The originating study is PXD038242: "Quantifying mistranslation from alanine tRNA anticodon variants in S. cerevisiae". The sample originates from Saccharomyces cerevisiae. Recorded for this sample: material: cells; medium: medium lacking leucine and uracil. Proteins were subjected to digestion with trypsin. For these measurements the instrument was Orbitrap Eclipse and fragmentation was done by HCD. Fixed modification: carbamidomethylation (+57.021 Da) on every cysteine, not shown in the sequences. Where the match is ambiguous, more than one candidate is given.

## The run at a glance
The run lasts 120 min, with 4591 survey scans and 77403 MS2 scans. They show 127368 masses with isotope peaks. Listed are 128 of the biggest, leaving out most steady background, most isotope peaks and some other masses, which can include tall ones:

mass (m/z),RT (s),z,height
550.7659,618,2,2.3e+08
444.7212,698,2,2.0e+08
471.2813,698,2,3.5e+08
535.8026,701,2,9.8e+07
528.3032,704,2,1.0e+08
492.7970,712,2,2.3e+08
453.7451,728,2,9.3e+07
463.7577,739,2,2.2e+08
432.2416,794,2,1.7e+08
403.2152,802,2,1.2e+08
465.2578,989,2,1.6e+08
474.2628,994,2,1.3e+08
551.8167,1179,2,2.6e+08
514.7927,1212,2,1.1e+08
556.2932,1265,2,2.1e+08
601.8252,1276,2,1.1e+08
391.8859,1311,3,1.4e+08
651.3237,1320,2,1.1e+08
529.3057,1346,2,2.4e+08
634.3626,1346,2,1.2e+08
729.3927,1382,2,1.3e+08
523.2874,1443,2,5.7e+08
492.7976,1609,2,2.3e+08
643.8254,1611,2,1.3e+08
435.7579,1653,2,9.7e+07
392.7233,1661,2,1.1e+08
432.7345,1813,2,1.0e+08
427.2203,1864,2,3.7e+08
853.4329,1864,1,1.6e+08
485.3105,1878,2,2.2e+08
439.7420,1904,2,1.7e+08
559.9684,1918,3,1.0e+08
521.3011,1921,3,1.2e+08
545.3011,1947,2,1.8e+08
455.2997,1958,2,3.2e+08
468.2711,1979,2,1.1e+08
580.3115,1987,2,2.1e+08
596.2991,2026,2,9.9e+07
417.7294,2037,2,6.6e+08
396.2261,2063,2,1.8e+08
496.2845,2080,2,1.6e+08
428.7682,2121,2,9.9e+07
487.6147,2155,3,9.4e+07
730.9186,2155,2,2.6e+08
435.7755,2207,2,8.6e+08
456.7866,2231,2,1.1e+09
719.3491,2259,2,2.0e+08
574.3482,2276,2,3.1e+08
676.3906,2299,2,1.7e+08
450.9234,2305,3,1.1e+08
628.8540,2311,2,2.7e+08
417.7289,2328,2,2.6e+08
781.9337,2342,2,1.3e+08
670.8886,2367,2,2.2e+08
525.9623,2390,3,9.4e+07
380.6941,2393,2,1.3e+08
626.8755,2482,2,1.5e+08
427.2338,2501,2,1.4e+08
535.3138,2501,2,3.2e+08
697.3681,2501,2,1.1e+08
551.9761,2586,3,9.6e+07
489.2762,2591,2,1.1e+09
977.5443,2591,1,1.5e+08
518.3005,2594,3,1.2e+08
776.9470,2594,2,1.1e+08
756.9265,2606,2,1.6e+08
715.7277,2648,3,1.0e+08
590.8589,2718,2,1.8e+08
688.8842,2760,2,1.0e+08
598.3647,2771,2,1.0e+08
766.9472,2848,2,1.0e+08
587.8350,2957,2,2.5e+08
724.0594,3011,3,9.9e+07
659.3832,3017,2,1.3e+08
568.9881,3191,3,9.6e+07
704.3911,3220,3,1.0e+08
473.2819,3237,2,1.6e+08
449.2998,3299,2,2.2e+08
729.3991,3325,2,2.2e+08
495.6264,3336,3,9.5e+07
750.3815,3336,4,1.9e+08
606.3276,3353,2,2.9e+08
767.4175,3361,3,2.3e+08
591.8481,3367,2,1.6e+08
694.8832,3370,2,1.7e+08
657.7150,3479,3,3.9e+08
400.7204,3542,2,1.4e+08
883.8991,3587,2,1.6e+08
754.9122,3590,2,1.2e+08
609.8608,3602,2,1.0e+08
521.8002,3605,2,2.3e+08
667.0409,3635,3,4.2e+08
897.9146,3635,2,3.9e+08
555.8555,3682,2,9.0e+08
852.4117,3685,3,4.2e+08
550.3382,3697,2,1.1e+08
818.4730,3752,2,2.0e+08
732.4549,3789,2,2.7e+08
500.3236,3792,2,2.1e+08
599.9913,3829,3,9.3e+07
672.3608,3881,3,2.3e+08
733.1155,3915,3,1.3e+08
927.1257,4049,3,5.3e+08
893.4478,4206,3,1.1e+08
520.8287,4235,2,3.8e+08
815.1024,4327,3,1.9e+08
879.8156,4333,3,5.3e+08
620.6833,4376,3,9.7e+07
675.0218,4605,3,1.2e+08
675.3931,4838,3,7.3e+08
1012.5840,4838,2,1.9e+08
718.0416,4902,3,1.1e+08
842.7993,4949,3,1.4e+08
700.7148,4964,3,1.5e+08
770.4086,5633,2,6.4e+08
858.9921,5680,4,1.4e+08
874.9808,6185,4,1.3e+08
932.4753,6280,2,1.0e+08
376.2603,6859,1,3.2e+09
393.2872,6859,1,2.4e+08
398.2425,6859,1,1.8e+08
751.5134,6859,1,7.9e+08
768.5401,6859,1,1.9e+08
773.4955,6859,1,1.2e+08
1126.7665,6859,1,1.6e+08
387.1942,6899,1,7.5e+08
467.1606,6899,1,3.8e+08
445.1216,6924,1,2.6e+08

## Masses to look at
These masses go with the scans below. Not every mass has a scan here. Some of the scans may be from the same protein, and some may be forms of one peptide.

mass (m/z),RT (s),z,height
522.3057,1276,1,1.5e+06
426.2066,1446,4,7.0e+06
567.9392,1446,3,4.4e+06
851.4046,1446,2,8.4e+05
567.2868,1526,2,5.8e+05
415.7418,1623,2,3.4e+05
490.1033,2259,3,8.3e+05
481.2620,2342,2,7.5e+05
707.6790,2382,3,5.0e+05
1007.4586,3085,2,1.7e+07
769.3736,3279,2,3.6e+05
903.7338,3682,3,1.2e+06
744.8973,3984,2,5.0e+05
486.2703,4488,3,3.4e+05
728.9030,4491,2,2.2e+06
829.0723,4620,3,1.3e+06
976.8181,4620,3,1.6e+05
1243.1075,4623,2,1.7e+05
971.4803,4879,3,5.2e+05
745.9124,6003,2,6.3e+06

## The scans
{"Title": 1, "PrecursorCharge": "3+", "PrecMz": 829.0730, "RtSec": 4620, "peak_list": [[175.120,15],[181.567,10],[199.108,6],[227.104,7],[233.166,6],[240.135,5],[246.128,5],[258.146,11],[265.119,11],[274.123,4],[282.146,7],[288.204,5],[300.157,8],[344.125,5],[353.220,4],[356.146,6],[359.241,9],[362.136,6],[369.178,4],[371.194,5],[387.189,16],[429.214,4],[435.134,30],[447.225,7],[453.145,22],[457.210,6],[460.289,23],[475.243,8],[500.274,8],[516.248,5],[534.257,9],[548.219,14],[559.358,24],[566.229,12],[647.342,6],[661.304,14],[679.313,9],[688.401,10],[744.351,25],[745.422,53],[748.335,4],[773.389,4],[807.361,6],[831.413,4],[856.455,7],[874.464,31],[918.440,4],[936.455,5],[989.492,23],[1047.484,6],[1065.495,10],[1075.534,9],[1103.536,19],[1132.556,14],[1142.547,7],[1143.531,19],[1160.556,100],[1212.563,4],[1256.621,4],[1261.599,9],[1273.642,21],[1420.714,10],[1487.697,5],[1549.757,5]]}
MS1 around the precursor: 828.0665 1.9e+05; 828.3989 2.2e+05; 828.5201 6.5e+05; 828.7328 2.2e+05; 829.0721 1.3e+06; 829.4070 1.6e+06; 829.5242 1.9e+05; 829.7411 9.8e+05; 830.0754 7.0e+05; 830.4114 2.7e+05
First choice: EYCILSK(ac)EFIGNDEGEVTAIR, probability 99%
Interpreted peaks: [(175.120, "y1"), (240.135, "SK(ac)-H2O internal"), (246.128, "CI-CO internal"), (258.146, "SK(ac) internal"), (265.119, "a2"), (274.123, "CI internal"), (282.146, "K(ac)E-H2O internal"), (288.204, "y2"), (300.157, "K(ac)E internal"), (359.241, "y3"), (369.178, "SK(ac)E-H2O internal"), (387.189, "SK(ac)E internal"), (429.214, "K(ac)EF-H2O internal"), (435.134, "b3-H2O"), (447.225, "K(ac)EF internal"), (453.145, "b3"), (460.289, "y4"), (500.274, "LSK(ac)E internal"), (534.257, "SK(ac)EF internal"), (548.219, "b4-H2O"), (559.358, "y5"), (566.229, "b4"), (661.304, "b5-H2O"), (679.313, "b5"), (688.401, "y6"), (745.422, "y7"), (748.335, "b6-H2O"), (856.455, "y8-H2O"), (874.464, "y8"), (918.440, "b7-H2O"), (936.455, "b7"), (989.492, "y9"), (1047.484, "b8-H2O"), (1065.495, "b8"), (1103.536, "y10"), (1142.547, "y11-H2O"), (1143.531, "y11-NH3"), (1160.556, "y11"), (1212.563, "b9"), (1256.621, "y12-NH3"), (1273.642, "y12"), (1420.714, "y13"), (1549.757, "y14")]

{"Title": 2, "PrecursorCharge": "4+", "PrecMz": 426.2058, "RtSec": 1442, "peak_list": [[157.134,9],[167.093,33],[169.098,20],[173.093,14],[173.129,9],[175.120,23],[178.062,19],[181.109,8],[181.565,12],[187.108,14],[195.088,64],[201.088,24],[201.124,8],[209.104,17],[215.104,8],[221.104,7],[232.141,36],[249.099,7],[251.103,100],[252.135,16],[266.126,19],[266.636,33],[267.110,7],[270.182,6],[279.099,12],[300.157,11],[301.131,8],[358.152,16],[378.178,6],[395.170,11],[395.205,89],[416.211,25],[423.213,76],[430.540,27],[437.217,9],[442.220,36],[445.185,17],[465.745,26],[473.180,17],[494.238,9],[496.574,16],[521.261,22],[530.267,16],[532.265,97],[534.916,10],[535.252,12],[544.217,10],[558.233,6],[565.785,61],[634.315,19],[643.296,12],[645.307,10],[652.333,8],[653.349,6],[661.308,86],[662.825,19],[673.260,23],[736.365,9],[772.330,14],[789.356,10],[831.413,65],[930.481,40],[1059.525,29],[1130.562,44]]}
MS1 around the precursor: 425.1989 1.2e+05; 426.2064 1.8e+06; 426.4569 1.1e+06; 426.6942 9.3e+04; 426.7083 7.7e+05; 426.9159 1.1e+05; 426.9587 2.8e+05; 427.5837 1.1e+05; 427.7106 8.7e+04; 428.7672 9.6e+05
First choice: VDYGHAEVK(ac)EHYGR, probability 99%
Interpreted peaks: [(167.093, "GH-CO internal"), (173.093, "AE-CO internal"), (175.120, "y1"), (181.109, "HA-CO internal"), (187.108, "a2"), (195.088, "GH internal"), (201.088, "AE internal"), (209.104, "HA internal"), (215.104, "b2"), (221.104, "y5+++"), (232.141, "y2"), (249.099, "EH-H2O internal"), (251.103, "DY-CO internal"), (266.126, "GHA internal"), (266.636, "y4++"), (267.110, "EH internal"), (270.182, "VK(ac) internal"), (279.099, "DY internal"), (300.157, "K(ac)E internal"), (301.131, "HY internal"), (358.152, "YGH internal"), (378.178, "y3-NH3"), (395.170, "GHAE internal"), (395.205, "y3"), (416.211, "y6++"), (423.213, "y10+++"), (437.217, "K(ac)EH internal"), (442.220, "y11+++"), (465.745, "y7++"), (473.180, "DYGH internal"), (496.574, "y12+++"), (530.267, "y8++"), (532.265, "y4"), (534.916, "y13+++"), (535.252, "y13+++ isotope"), (565.785, "y9++"), (634.315, "y10++"), (645.307, "b11-H2O++"), (661.308, "y5"), (662.825, "y11++"), (772.330, "b7"), (831.413, "y6"), (930.481, "y7"), (1059.525, "y8"), (1130.562, "y9")]

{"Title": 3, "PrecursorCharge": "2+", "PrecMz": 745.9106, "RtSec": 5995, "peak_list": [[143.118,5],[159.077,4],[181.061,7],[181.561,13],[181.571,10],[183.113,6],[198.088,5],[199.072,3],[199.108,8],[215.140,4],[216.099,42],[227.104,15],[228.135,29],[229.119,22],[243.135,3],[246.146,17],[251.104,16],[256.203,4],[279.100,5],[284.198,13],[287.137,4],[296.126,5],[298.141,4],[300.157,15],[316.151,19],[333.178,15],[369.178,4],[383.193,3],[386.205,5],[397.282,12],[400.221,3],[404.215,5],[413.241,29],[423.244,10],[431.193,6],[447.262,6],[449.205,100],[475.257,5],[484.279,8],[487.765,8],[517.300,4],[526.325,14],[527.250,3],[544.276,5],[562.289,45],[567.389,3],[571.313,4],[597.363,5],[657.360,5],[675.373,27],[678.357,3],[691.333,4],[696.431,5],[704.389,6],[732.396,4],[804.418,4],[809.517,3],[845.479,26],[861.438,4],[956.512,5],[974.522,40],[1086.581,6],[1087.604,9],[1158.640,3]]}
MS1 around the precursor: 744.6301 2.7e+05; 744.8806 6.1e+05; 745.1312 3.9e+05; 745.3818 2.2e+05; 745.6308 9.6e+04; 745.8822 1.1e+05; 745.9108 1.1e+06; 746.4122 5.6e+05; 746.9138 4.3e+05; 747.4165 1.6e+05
First choice: DYK(ac)LLK(ac)ELASQV, probability 90%
Interpreted peaks: [(143.118, "imm K(ac)"), (159.077, "AS internal"), (198.088, "SQ-H2O internal"), (215.140, "EL-CO internal"), (216.099, "SQ internal"), (228.135, "y2-H2O"), (229.119, "y2-NH3"), (243.135, "EL internal"), (246.146, "y2"), (251.104, "a2"), (256.203, "K(ac)L-CO internal"), (279.100, "b2"), (284.198, "K(ac)L internal"), (287.137, "ASQ internal"), (300.157, "K(ac)E internal"), (316.151, "y3-NH3"), (333.178, "y3"), (386.205, "y4-H2O"), (397.282, "K(ac)LL internal"), (400.221, "LASQ internal"), (404.215, "y4"), (413.241, "LK(ac)E internal"), (423.244, "b6++"), (431.193, "b3-H2O"), (447.262, "YK(ac)L internal"), (449.205, "b3"), (484.279, "K(ac)ELA internal"), (487.765, "b7++"), (517.300, "y5"), (526.325, "LLK(ac)E internal"), (544.276, "b4-H2O"), (562.289, "b4"), (567.389, "K(ac)LLK(ac) internal"), (571.313, "b9-NH3++"), (657.360, "b5-H2O"), (675.373, "b5"), (845.479, "b6"), (956.512, "b7-H2O"), (974.522, "b7"), (1087.604, "b8"), (1158.640, "b9")]

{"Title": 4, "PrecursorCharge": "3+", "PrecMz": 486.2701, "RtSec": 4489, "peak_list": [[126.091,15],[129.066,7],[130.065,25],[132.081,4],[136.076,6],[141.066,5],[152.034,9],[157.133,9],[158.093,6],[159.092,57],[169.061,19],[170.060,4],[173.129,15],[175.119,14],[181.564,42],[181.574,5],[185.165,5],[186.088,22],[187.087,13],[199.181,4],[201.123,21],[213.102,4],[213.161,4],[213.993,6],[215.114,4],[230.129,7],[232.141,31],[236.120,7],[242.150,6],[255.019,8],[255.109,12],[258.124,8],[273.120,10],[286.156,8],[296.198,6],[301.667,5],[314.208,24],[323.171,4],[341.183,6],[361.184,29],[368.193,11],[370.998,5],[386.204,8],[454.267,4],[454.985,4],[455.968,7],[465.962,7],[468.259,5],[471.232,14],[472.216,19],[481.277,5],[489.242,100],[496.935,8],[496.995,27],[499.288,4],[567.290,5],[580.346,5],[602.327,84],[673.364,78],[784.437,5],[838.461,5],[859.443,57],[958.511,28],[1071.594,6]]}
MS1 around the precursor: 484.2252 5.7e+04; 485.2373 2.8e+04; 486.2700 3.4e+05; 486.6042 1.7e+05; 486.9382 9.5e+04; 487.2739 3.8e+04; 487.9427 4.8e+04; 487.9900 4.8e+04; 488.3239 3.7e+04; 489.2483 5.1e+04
First choice: GQSLIVWAIQEGR, probability 99%
Interpreted peaks: [(158.093, "a2"), (159.092, "imm W"), (169.061, "b2-NH3"), (173.129, "SL-CO internal"), (175.119, "y1"), (185.165, "IV-CO internal"), (186.088, "b2"), (201.123, "SL internal"), (213.161, "IV internal"), (215.114, "y2-NH3"), (230.129, "WA-CO internal"), (232.141, "y2"), (236.120, "y4-H2O++"), (242.150, "IQ internal"), (255.109, "b3-H2O"), (258.124, "WA internal"), (273.120, "b3"), (286.156, "VW internal"), (296.198, "SLI-H2O internal"), (301.667, "y5++"), (314.208, "SLI internal"), (361.184, "y3"), (368.193, "b4-H2O"), (386.204, "b4"), (471.232, "y4-H2O"), (472.216, "y4-NH3"), (481.277, "b5-H2O"), (489.242, "y4"), (499.288, "b5"), (580.346, "b6-H2O"), (602.327, "y5"), (673.364, "y6"), (784.437, "b7"), (859.443, "y7"), (958.511, "y8"), (1071.594, "y9")]

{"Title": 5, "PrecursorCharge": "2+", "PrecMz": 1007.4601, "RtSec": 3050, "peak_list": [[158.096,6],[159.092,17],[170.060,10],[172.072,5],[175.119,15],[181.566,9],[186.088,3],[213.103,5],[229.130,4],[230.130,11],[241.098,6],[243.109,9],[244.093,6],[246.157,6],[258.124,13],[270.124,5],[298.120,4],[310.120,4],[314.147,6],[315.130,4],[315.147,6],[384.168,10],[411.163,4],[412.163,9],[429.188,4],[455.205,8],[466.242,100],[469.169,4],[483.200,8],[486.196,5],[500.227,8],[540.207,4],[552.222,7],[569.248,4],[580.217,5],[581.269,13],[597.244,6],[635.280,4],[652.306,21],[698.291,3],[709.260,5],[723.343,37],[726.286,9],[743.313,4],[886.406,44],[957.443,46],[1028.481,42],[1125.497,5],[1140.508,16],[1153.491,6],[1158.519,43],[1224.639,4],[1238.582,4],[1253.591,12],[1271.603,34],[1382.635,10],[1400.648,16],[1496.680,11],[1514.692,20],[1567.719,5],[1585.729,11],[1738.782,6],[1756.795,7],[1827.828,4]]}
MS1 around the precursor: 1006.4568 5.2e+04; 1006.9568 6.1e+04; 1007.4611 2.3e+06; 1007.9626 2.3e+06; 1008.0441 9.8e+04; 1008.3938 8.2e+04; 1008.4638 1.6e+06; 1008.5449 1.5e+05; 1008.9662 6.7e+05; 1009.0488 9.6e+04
First choice: unidentified

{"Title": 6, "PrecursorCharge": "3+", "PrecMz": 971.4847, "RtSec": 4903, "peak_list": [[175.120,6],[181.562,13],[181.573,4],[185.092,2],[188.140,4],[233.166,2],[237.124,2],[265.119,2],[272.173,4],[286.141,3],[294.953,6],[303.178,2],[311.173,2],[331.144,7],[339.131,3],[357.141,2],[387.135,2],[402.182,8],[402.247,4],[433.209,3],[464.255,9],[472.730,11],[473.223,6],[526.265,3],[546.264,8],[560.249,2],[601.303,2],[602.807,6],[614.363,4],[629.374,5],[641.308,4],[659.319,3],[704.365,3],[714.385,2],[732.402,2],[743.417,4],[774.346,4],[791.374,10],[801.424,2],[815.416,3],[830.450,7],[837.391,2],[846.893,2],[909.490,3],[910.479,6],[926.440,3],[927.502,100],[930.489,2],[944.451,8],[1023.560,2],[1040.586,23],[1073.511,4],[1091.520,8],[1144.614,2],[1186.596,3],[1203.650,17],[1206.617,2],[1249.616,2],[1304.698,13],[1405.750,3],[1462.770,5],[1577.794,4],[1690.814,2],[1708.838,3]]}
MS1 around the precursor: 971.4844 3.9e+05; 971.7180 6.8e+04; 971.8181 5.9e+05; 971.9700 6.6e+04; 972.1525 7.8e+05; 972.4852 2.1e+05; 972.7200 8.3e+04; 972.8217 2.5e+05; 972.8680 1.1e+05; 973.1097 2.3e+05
First choice: K(ac)CAASVDK(ac)FLMDGTTYLPSNGGIVQR, probability 85%; else (ac)-KCAASVDK(ac)FLMDGTTYLPSNGGIVQR, probability 5%
Same sequence; the site is what is uncertain.
Interpreted peaks for the first candidate: [(175.120, "y1"), (185.092, "PS internal"), (237.124, "TY-CO internal"), (265.119, "TY internal"), (286.141, "DK(ac) internal"), (303.178, "y2"), (331.144, "b2"), (402.182, "b3"), (402.247, "y3"), (433.209, "DK(ac)F internal"), (464.255, "y9++"), (472.730, "b8++"), (473.223, "b4"), (526.265, "PSNGGI internal"), (546.264, "b9++"), (560.249, "b5"), (602.807, "b10++"), (629.374, "y6"), (641.308, "b6-H2O"), (659.319, "b6"), (743.417, "y7"), (774.346, "b7"), (830.450, "y8"), (846.893, "b15-NH3++"), (909.490, "y9-H2O"), (910.479, "y9-NH3"), (926.440, "b8-H2O"), (927.502, "y9"), (944.451, "b8"), (1023.560, "y10-NH3"), (1040.586, "y10"), (1073.511, "b9-H2O"), (1091.520, "b9"), (1186.596, "b10-H2O"), (1203.650, "y11"), (1304.698, "y12"), (1405.750, "y13"), (1462.770, "y14"), (1577.794, "y15"), (1690.814, "y16-H2O"), (1708.838, "y16")]

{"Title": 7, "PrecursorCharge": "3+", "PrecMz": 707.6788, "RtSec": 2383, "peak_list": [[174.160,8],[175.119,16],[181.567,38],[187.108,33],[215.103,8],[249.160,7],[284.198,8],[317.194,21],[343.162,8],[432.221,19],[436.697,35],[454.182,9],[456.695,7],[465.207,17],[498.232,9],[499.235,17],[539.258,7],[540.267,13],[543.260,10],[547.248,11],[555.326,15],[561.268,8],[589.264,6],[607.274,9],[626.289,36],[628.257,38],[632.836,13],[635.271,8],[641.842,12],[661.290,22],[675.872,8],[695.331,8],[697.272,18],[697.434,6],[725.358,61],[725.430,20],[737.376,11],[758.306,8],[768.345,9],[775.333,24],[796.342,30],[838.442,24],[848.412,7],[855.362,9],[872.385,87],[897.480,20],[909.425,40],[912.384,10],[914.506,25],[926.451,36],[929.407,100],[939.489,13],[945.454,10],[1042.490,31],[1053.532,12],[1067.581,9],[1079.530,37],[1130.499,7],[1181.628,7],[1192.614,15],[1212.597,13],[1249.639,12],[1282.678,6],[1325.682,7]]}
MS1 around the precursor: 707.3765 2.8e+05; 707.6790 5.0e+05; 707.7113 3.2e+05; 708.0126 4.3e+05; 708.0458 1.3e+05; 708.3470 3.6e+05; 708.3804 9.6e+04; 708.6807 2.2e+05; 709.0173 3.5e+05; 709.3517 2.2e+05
First choice: DVQGCHVIK(ac)LGPNNDDAAR, probability 99%
Interpreted peaks: [(175.119, "y1"), (187.108, "a2"), (215.103, "b2"), (284.198, "IK(ac) internal"), (317.194, "y3"), (343.162, "b3"), (432.221, "y4"), (436.697, "y8++"), (456.695, "y9-NH3++"), (465.207, "y9++"), (540.267, "b9++"), (547.248, "y5"), (661.290, "y6"), (697.272, "b6"), (758.306, "y7-NH3"), (768.345, "a7"), (775.333, "y7"), (796.342, "b7"), (855.362, "y8-NH3"), (872.385, "y8"), (909.425, "b8"), (912.384, "y9-NH3"), (929.407, "y9"), (945.454, "y17-NH3++"), (1042.490, "y10"), (1079.530, "b9"), (1192.614, "b10"), (1212.597, "y11"), (1249.639, "b11"), (1325.682, "y12")]

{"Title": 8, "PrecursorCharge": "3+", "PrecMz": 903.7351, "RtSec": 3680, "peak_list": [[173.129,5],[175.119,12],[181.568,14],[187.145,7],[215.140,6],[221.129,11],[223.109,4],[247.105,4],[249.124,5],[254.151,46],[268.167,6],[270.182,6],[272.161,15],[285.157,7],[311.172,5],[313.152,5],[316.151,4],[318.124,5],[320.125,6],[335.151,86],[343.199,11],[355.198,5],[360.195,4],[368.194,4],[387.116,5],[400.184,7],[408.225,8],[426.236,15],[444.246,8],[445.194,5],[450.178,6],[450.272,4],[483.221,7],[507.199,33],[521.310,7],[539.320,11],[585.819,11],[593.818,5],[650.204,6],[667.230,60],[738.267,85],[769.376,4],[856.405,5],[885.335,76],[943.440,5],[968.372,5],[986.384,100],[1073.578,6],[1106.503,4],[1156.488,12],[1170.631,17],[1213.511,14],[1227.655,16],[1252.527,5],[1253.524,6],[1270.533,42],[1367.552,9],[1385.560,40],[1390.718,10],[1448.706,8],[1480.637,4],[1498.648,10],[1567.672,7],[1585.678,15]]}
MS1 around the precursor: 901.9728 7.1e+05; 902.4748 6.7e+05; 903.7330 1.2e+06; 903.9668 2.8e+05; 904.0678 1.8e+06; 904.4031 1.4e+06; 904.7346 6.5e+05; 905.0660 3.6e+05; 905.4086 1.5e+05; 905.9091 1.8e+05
First choice: GTIATLDDSSYSIDGGK(ac)TFACGDCR, probability 99%
Interpreted peaks: [(175.119, "y1"), (187.145, "TI-CO internal"), (215.140, "TI internal"), (221.129, "TF-CO internal"), (249.124, "TF internal"), (254.151, "b3-H2O"), (272.161, "b3"), (285.157, "GGK(ac) internal"), (316.151, "SID internal"), (318.124, "y2-NH3"), (335.151, "y2"), (343.199, "b4"), (400.184, "DGGK(ac) internal"), (426.236, "b5-H2O"), (444.246, "b5"), (445.194, "TLDD internal"), (450.178, "y3"), (507.199, "y4"), (539.320, "b6-H2O"), (650.204, "y5-NH3"), (667.230, "y5"), (738.267, "y6"), (769.376, "b8-H2O"), (856.405, "b9-H2O"), (885.335, "y7"), (943.440, "b10-H2O"), (968.372, "y8-H2O"), (986.384, "y8"), (1106.503, "b11-H2O"), (1156.488, "y9"), (1213.511, "y10"), (1252.527, "y11-H2O"), (1253.524, "y11-H2O isotope"), (1270.533, "y11"), (1367.552, "y12-H2O"), (1385.560, "y12"), (1480.637, "y13-H2O"), (1498.648, "y13"), (1567.672, "y14-H2O"), (1585.678, "y14")]

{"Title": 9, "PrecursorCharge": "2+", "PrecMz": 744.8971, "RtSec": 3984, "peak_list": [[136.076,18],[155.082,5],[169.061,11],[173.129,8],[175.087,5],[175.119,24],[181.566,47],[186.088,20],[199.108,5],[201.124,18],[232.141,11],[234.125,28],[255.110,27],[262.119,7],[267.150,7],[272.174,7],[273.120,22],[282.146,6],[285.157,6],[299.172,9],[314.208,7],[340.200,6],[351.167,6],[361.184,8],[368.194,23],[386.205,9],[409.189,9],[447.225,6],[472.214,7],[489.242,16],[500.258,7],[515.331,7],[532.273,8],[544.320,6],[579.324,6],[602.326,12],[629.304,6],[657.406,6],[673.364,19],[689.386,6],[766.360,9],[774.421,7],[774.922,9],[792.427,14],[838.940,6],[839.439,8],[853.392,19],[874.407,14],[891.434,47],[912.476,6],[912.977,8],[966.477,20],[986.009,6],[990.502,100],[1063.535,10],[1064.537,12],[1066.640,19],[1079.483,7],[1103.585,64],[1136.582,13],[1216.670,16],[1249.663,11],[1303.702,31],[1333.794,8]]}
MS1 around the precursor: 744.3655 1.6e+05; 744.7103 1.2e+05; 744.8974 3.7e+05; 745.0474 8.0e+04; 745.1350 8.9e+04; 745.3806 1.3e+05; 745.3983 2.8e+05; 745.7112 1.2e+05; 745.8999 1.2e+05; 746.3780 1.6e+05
Against scan 4, the neutral mass is about 31.99 Da heavier. Shared peaks include that scan's b3, b4, y1, y2, y3, y4, y5 and y6. Moved by the same mass: that scan's y7 to 891.434, y8 to 990.502, y9 to 1103.585.
First choice: GQSLIVW(diox)AIQEGR, probability 90%
Interpreted peaks: [(169.061, "b2-NH3"), (173.129, "SL-CO internal"), (175.119, "y1"), (186.088, "b2"), (201.124, "SL internal"), (232.141, "y2"), (255.110, "b3-H2O"), (273.120, "b3"), (314.208, "SLI internal"), (361.184, "y3"), (368.194, "b4-H2O"), (386.205, "b4"), (472.214, "y4-NH3"), (489.242, "y4"), (602.326, "y5"), (673.364, "y6"), (874.407, "y7-NH3"), (891.434, "y7"), (990.502, "y8"), (1103.585, "y9"), (1216.670, "y10"), (1303.702, "y11")]

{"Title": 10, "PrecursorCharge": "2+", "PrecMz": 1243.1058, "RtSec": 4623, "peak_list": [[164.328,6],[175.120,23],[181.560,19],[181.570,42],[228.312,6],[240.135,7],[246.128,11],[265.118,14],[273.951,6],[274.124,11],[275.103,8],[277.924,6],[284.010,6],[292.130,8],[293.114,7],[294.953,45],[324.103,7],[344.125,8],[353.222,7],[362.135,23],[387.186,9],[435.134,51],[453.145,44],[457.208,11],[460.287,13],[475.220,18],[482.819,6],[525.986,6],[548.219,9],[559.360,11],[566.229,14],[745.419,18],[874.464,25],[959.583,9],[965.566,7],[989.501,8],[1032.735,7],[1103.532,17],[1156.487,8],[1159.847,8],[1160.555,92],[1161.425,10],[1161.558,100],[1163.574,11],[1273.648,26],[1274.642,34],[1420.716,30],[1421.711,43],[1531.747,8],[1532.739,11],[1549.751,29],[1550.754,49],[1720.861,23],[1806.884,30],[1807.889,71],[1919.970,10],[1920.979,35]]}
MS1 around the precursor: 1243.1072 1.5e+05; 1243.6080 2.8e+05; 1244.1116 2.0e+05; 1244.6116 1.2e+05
The same neutral mass as scan 1, at another charge and at about the same time. Recurring here: that scan's y7, y8, y9, y10, y11, y12, y13 and y14.
First choice: EYCILSK(ac)EFIGNDEGEVTAIR, probability 99%
Interpreted peaks: [(175.120, "y1"), (246.128, "CI-CO internal"), (265.118, "a2"), (274.124, "CI internal"), (275.103, "b2-H2O"), (293.114, "b2"), (324.103, "YC internal"), (387.186, "SK(ac)E internal"), (435.134, "b3-H2O"), (453.145, "b3"), (460.287, "y4"), (548.219, "b4-H2O"), (559.360, "y5"), (566.229, "b4"), (745.419, "y7"), (874.464, "y8"), (989.501, "y9"), (1103.532, "y10"), (1160.555, "y11"), (1161.558, "y11 isotope"), (1273.648, "y12"), (1274.642, "y12 isotope"), (1420.716, "y13"), (1421.711, "y13 isotope"), (1531.747, "y14-H2O"), (1532.739, "y14-NH3"), (1549.751, "y14"), (1550.754, "y14 isotope"), (1806.884, "y16"), (1919.970, "y17")]

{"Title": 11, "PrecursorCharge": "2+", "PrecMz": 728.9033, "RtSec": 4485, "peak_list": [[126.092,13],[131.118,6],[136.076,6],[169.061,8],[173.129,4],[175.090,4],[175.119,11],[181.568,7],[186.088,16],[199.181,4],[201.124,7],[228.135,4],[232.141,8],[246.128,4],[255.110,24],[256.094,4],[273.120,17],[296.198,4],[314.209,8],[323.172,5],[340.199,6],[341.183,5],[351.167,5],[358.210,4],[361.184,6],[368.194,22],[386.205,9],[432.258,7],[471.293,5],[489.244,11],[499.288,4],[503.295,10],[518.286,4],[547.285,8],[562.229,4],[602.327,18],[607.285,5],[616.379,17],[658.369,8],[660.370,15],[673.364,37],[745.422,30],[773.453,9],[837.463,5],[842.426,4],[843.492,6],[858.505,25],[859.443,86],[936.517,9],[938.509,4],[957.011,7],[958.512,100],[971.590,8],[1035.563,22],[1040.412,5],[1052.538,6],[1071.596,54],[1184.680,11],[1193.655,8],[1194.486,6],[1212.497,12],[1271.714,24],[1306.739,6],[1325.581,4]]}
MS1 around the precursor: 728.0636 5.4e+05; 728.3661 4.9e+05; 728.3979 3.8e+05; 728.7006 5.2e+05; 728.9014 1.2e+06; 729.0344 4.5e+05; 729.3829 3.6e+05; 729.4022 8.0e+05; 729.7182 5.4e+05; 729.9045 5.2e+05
The same neutral mass as scan 4, at another charge and at about the same time. Recurring here: that scan's y2, y3, y4, y5, y6, y7, y8 and y9.
First choice: GQSLIVWAIQEGR, probability 99%
Interpreted peaks: [(169.061, "b2-NH3"), (173.129, "SL-CO internal"), (175.119, "y1"), (186.088, "b2"), (201.124, "SL internal"), (232.141, "y2"), (255.110, "b3-H2O"), (256.094, "b3-NH3"), (273.120, "b3"), (296.198, "SLI-H2O internal"), (314.209, "SLI internal"), (358.210, "a4"), (361.184, "y3"), (368.194, "b4-H2O"), (386.205, "b4"), (471.293, "a5"), (489.244, "y4"), (499.288, "b5"), (602.327, "y5"), (673.364, "y6"), (837.463, "b8-H2O"), (859.443, "y7"), (958.512, "y8"), (1071.596, "y9"), (1184.680, "y10"), (1271.714, "y11")]
Likely interfering peptide: AMENNHDLDTALLELNTLR (3+, m/z 728.37): y4 503.295, y5 616.379, y6 745.422, y7 858.505, y8 971.590, b9 1040.412, b11 1212.497, b12 1325.581

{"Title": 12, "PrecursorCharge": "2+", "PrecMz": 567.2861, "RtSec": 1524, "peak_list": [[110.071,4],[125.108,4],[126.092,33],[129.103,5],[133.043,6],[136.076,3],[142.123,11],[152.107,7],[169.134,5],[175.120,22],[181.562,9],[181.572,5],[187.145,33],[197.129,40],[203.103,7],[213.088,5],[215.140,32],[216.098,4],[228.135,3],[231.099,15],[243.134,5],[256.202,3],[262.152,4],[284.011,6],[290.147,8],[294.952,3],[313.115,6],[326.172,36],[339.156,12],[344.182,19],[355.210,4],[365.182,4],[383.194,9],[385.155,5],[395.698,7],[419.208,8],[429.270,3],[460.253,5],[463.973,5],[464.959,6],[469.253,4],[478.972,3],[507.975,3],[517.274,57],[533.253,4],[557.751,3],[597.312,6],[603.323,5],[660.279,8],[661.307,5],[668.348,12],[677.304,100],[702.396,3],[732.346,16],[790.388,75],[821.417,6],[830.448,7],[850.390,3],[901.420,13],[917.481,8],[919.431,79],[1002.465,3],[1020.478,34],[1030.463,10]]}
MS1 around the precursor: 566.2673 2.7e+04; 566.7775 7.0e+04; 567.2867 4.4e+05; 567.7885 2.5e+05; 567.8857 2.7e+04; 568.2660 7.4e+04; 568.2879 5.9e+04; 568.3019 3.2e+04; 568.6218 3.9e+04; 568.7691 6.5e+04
First choice: LTELCGK(ac)DR, probability 99%
Interpreted peaks: [(126.092, "imm K(ac)-NH3"), (133.043, "imm C(cam)"), (175.120, "y1"), (187.145, "a2"), (197.129, "b2-H2O"), (203.103, "TE-CO internal"), (213.088, "TE-H2O internal"), (215.140, "b2"), (228.135, "GK(ac) internal"), (231.099, "TE internal"), (243.134, "EL internal"), (290.147, "y2"), (326.172, "b3-H2O"), (339.156, "y5++"), (344.182, "b3"), (395.698, "y6++"), (460.253, "y3"), (517.274, "y4"), (660.279, "y5-NH3"), (677.304, "y5"), (790.388, "y6"), (901.420, "y7-H2O"), (919.431, "y7"), (1002.465, "y8-H2O"), (1020.478, "y8")]

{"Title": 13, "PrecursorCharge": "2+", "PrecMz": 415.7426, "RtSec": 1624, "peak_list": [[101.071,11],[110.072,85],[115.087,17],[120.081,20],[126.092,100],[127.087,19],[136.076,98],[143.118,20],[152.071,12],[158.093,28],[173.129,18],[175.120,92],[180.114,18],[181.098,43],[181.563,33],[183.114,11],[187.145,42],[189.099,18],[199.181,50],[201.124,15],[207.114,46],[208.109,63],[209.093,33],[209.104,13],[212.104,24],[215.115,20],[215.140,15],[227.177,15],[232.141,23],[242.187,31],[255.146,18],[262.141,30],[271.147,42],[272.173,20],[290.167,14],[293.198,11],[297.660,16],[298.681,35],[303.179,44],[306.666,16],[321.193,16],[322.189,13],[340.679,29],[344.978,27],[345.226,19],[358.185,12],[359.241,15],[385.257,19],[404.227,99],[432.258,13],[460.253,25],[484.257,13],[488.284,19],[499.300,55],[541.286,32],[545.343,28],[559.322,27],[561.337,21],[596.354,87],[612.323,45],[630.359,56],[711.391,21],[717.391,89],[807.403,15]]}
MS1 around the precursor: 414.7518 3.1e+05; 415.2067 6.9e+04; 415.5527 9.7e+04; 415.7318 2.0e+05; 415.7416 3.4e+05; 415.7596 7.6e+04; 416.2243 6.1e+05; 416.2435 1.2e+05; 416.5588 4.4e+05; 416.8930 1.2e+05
First choice: ISAAEALR, probability 99%
Interpreted peaks: [(158.093, "y1-NH3"), (173.129, "a2"), (175.120, "y1"), (183.114, "b2-H2O"), (201.124, "b2"), (359.241, "y3"), (488.284, "y4"), (559.322, "y5"), (630.359, "y6"), (717.391, "y7")]

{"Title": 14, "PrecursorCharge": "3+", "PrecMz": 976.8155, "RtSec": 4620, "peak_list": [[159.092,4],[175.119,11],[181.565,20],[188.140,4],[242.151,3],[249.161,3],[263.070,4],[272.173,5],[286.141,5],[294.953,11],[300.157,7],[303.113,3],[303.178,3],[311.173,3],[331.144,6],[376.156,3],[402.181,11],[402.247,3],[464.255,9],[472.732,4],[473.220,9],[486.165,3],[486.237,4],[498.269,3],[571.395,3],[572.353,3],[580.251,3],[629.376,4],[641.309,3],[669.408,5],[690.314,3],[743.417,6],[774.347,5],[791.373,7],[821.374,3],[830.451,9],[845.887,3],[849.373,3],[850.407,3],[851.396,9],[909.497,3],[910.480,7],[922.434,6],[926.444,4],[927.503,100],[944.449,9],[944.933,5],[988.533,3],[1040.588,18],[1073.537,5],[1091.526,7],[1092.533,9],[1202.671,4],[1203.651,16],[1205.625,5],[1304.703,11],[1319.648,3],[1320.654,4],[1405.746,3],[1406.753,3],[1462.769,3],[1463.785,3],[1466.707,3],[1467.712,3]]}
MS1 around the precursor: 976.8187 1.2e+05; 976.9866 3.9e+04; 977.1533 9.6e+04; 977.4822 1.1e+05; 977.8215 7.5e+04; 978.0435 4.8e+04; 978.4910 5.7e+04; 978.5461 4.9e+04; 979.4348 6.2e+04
Against scan 6, this peptide measures about 15.99 Da heavier. The peaks in common include scan 6's y8, y9, y9++, y10, y11, y12, y13 and y14.
First choice: K(ac)CAASVDK(ac)FLM(ox)DGTTYLPSNGGIVQR, probability 90%
Interpreted peaks: [(175.119, "y1"), (263.070, "M(ox)D internal"), (286.141, "DK(ac) internal"), (303.113, "CAA internal"), (303.178, "y2"), (331.144, "b2"), (376.156, "LM(ox)D internal"), (402.181, "b3"), (402.247, "y3"), (464.255, "y9++"), (472.732, "b8++"), (473.220, "b4"), (572.353, "y5"), (629.376, "y6"), (641.309, "b6-H2O"), (743.417, "y7"), (774.347, "b7"), (830.451, "y8"), (909.497, "y9-H2O"), (910.480, "y9-NH3"), (926.444, "b8-H2O"), (927.503, "y9"), (944.449, "b8"), (944.933, "b16++"), (1040.588, "y10"), (1091.526, "b9"), (1203.651, "y11"), (1304.703, "y12"), (1405.746, "y13"), (1406.753, "y13 isotope"), (1462.769, "y14")]

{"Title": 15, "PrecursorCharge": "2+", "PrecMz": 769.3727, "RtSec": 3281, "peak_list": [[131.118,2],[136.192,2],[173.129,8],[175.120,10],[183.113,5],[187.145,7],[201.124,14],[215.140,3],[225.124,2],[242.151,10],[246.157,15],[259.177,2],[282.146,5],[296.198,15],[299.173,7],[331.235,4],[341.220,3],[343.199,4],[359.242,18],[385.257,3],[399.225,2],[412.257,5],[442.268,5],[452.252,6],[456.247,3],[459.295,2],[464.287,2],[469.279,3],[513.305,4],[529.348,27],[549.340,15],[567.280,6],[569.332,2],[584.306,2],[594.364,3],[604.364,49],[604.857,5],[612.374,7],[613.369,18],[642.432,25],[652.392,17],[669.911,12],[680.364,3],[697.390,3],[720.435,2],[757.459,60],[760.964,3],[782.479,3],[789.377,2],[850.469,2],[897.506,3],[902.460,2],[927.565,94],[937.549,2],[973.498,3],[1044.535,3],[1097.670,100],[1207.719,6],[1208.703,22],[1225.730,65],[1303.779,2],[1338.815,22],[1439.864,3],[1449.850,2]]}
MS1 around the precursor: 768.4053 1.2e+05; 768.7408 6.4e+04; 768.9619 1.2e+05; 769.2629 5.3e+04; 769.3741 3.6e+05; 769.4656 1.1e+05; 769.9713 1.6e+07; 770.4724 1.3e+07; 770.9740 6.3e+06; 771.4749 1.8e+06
First choice: no reliable match

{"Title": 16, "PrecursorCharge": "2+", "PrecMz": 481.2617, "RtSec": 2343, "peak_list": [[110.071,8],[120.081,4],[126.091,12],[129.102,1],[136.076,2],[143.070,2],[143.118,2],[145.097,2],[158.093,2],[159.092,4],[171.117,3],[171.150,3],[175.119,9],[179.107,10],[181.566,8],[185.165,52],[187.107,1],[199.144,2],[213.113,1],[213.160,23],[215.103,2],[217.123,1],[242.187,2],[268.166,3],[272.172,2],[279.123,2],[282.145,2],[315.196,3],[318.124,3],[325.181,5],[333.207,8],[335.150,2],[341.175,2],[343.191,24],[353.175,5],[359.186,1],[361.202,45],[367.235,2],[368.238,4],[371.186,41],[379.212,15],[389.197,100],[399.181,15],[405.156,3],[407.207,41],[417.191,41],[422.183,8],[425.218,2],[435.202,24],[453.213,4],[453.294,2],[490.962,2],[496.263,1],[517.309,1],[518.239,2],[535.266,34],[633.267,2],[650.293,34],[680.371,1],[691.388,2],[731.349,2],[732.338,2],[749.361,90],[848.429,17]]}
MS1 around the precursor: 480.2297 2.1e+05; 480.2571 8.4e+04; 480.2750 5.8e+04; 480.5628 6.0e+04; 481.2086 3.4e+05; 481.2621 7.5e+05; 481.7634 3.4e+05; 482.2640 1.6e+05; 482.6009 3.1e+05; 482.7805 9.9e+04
First choice: IVVDLSCR, probability 99%
Interpreted peaks: [(158.093, "y1-NH3"), (175.119, "y1"), (185.165, "a2"), (213.160, "b2"), (318.124, "y2-NH3"), (335.150, "y2"), (405.156, "y3-NH3"), (422.183, "y3"), (518.239, "y4-NH3"), (535.266, "y4"), (633.267, "y5-NH3"), (650.293, "y5"), (731.349, "y6-H2O"), (732.338, "y6-NH3"), (749.361, "y6"), (848.429, "y7")]

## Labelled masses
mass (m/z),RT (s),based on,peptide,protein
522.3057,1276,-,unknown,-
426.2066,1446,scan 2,VDYGHAEVK(ac)EHYGR,GLT1
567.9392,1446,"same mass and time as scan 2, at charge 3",VDYGHAEVK(ac)EHYGR,GLT1
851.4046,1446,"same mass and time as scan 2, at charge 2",VDYGHAEVK(ac)EHYGR,GLT1
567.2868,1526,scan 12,LTELCGK(ac)DR,HIS6
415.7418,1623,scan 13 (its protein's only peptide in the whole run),ISAAEALR,KSS1 (rests on one peptide)
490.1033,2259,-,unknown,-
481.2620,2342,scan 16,IVVDLSCR,HIS6
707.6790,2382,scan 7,DVQGCHVIK(ac)LGPNNDDAAR,HIS6
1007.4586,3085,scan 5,unknown,-
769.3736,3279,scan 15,unknown,-
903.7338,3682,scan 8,GTIATLDDSSYSIDGGK(ac)TFACGDCR,GLT1
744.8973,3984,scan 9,GQSLIVW(diox)AIQEGR,GLT1
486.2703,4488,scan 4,GQSLIVWAIQEGR,GLT1
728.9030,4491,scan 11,GQSLIVWAIQEGR,GLT1
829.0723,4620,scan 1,EYCILSK(ac)EFIGNDEGEVTAIR,GLT1
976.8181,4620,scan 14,K(ac)CAASVDK(ac)FLM(ox)DGTTYLPSNGGIVQR,GLT1
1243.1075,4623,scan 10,EYCILSK(ac)EFIGNDEGEVTAIR,GLT1
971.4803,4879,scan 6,K(ac)CAASVDK(ac)FLMDGTTYLPSNGGIVQR (site uncertain),GLT1
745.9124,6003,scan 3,DYK(ac)LLK(ac)ELASQV,GLT1

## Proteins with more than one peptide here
- Scans 1, 2, 3, 4, 6, 8, 9, 10, 11 and 14: 6 peptides of Glutamate synthase [NADH] (GLT1, Q12680). These scans cover residues 1976-1989, 1993-2013, 2069-2093 and 2095-2145 of its 2145 residues.
- Scans 7, 12 and 16: 3 peptides of 1-(5-phosphoribosyl)-5-[(5-phosphoribosylamino)methylideneamino] imidazole-4-carboxamide isomerase (HIS6, P40545). These scans cover residues 52-70 and 122-138 of its 261 residues.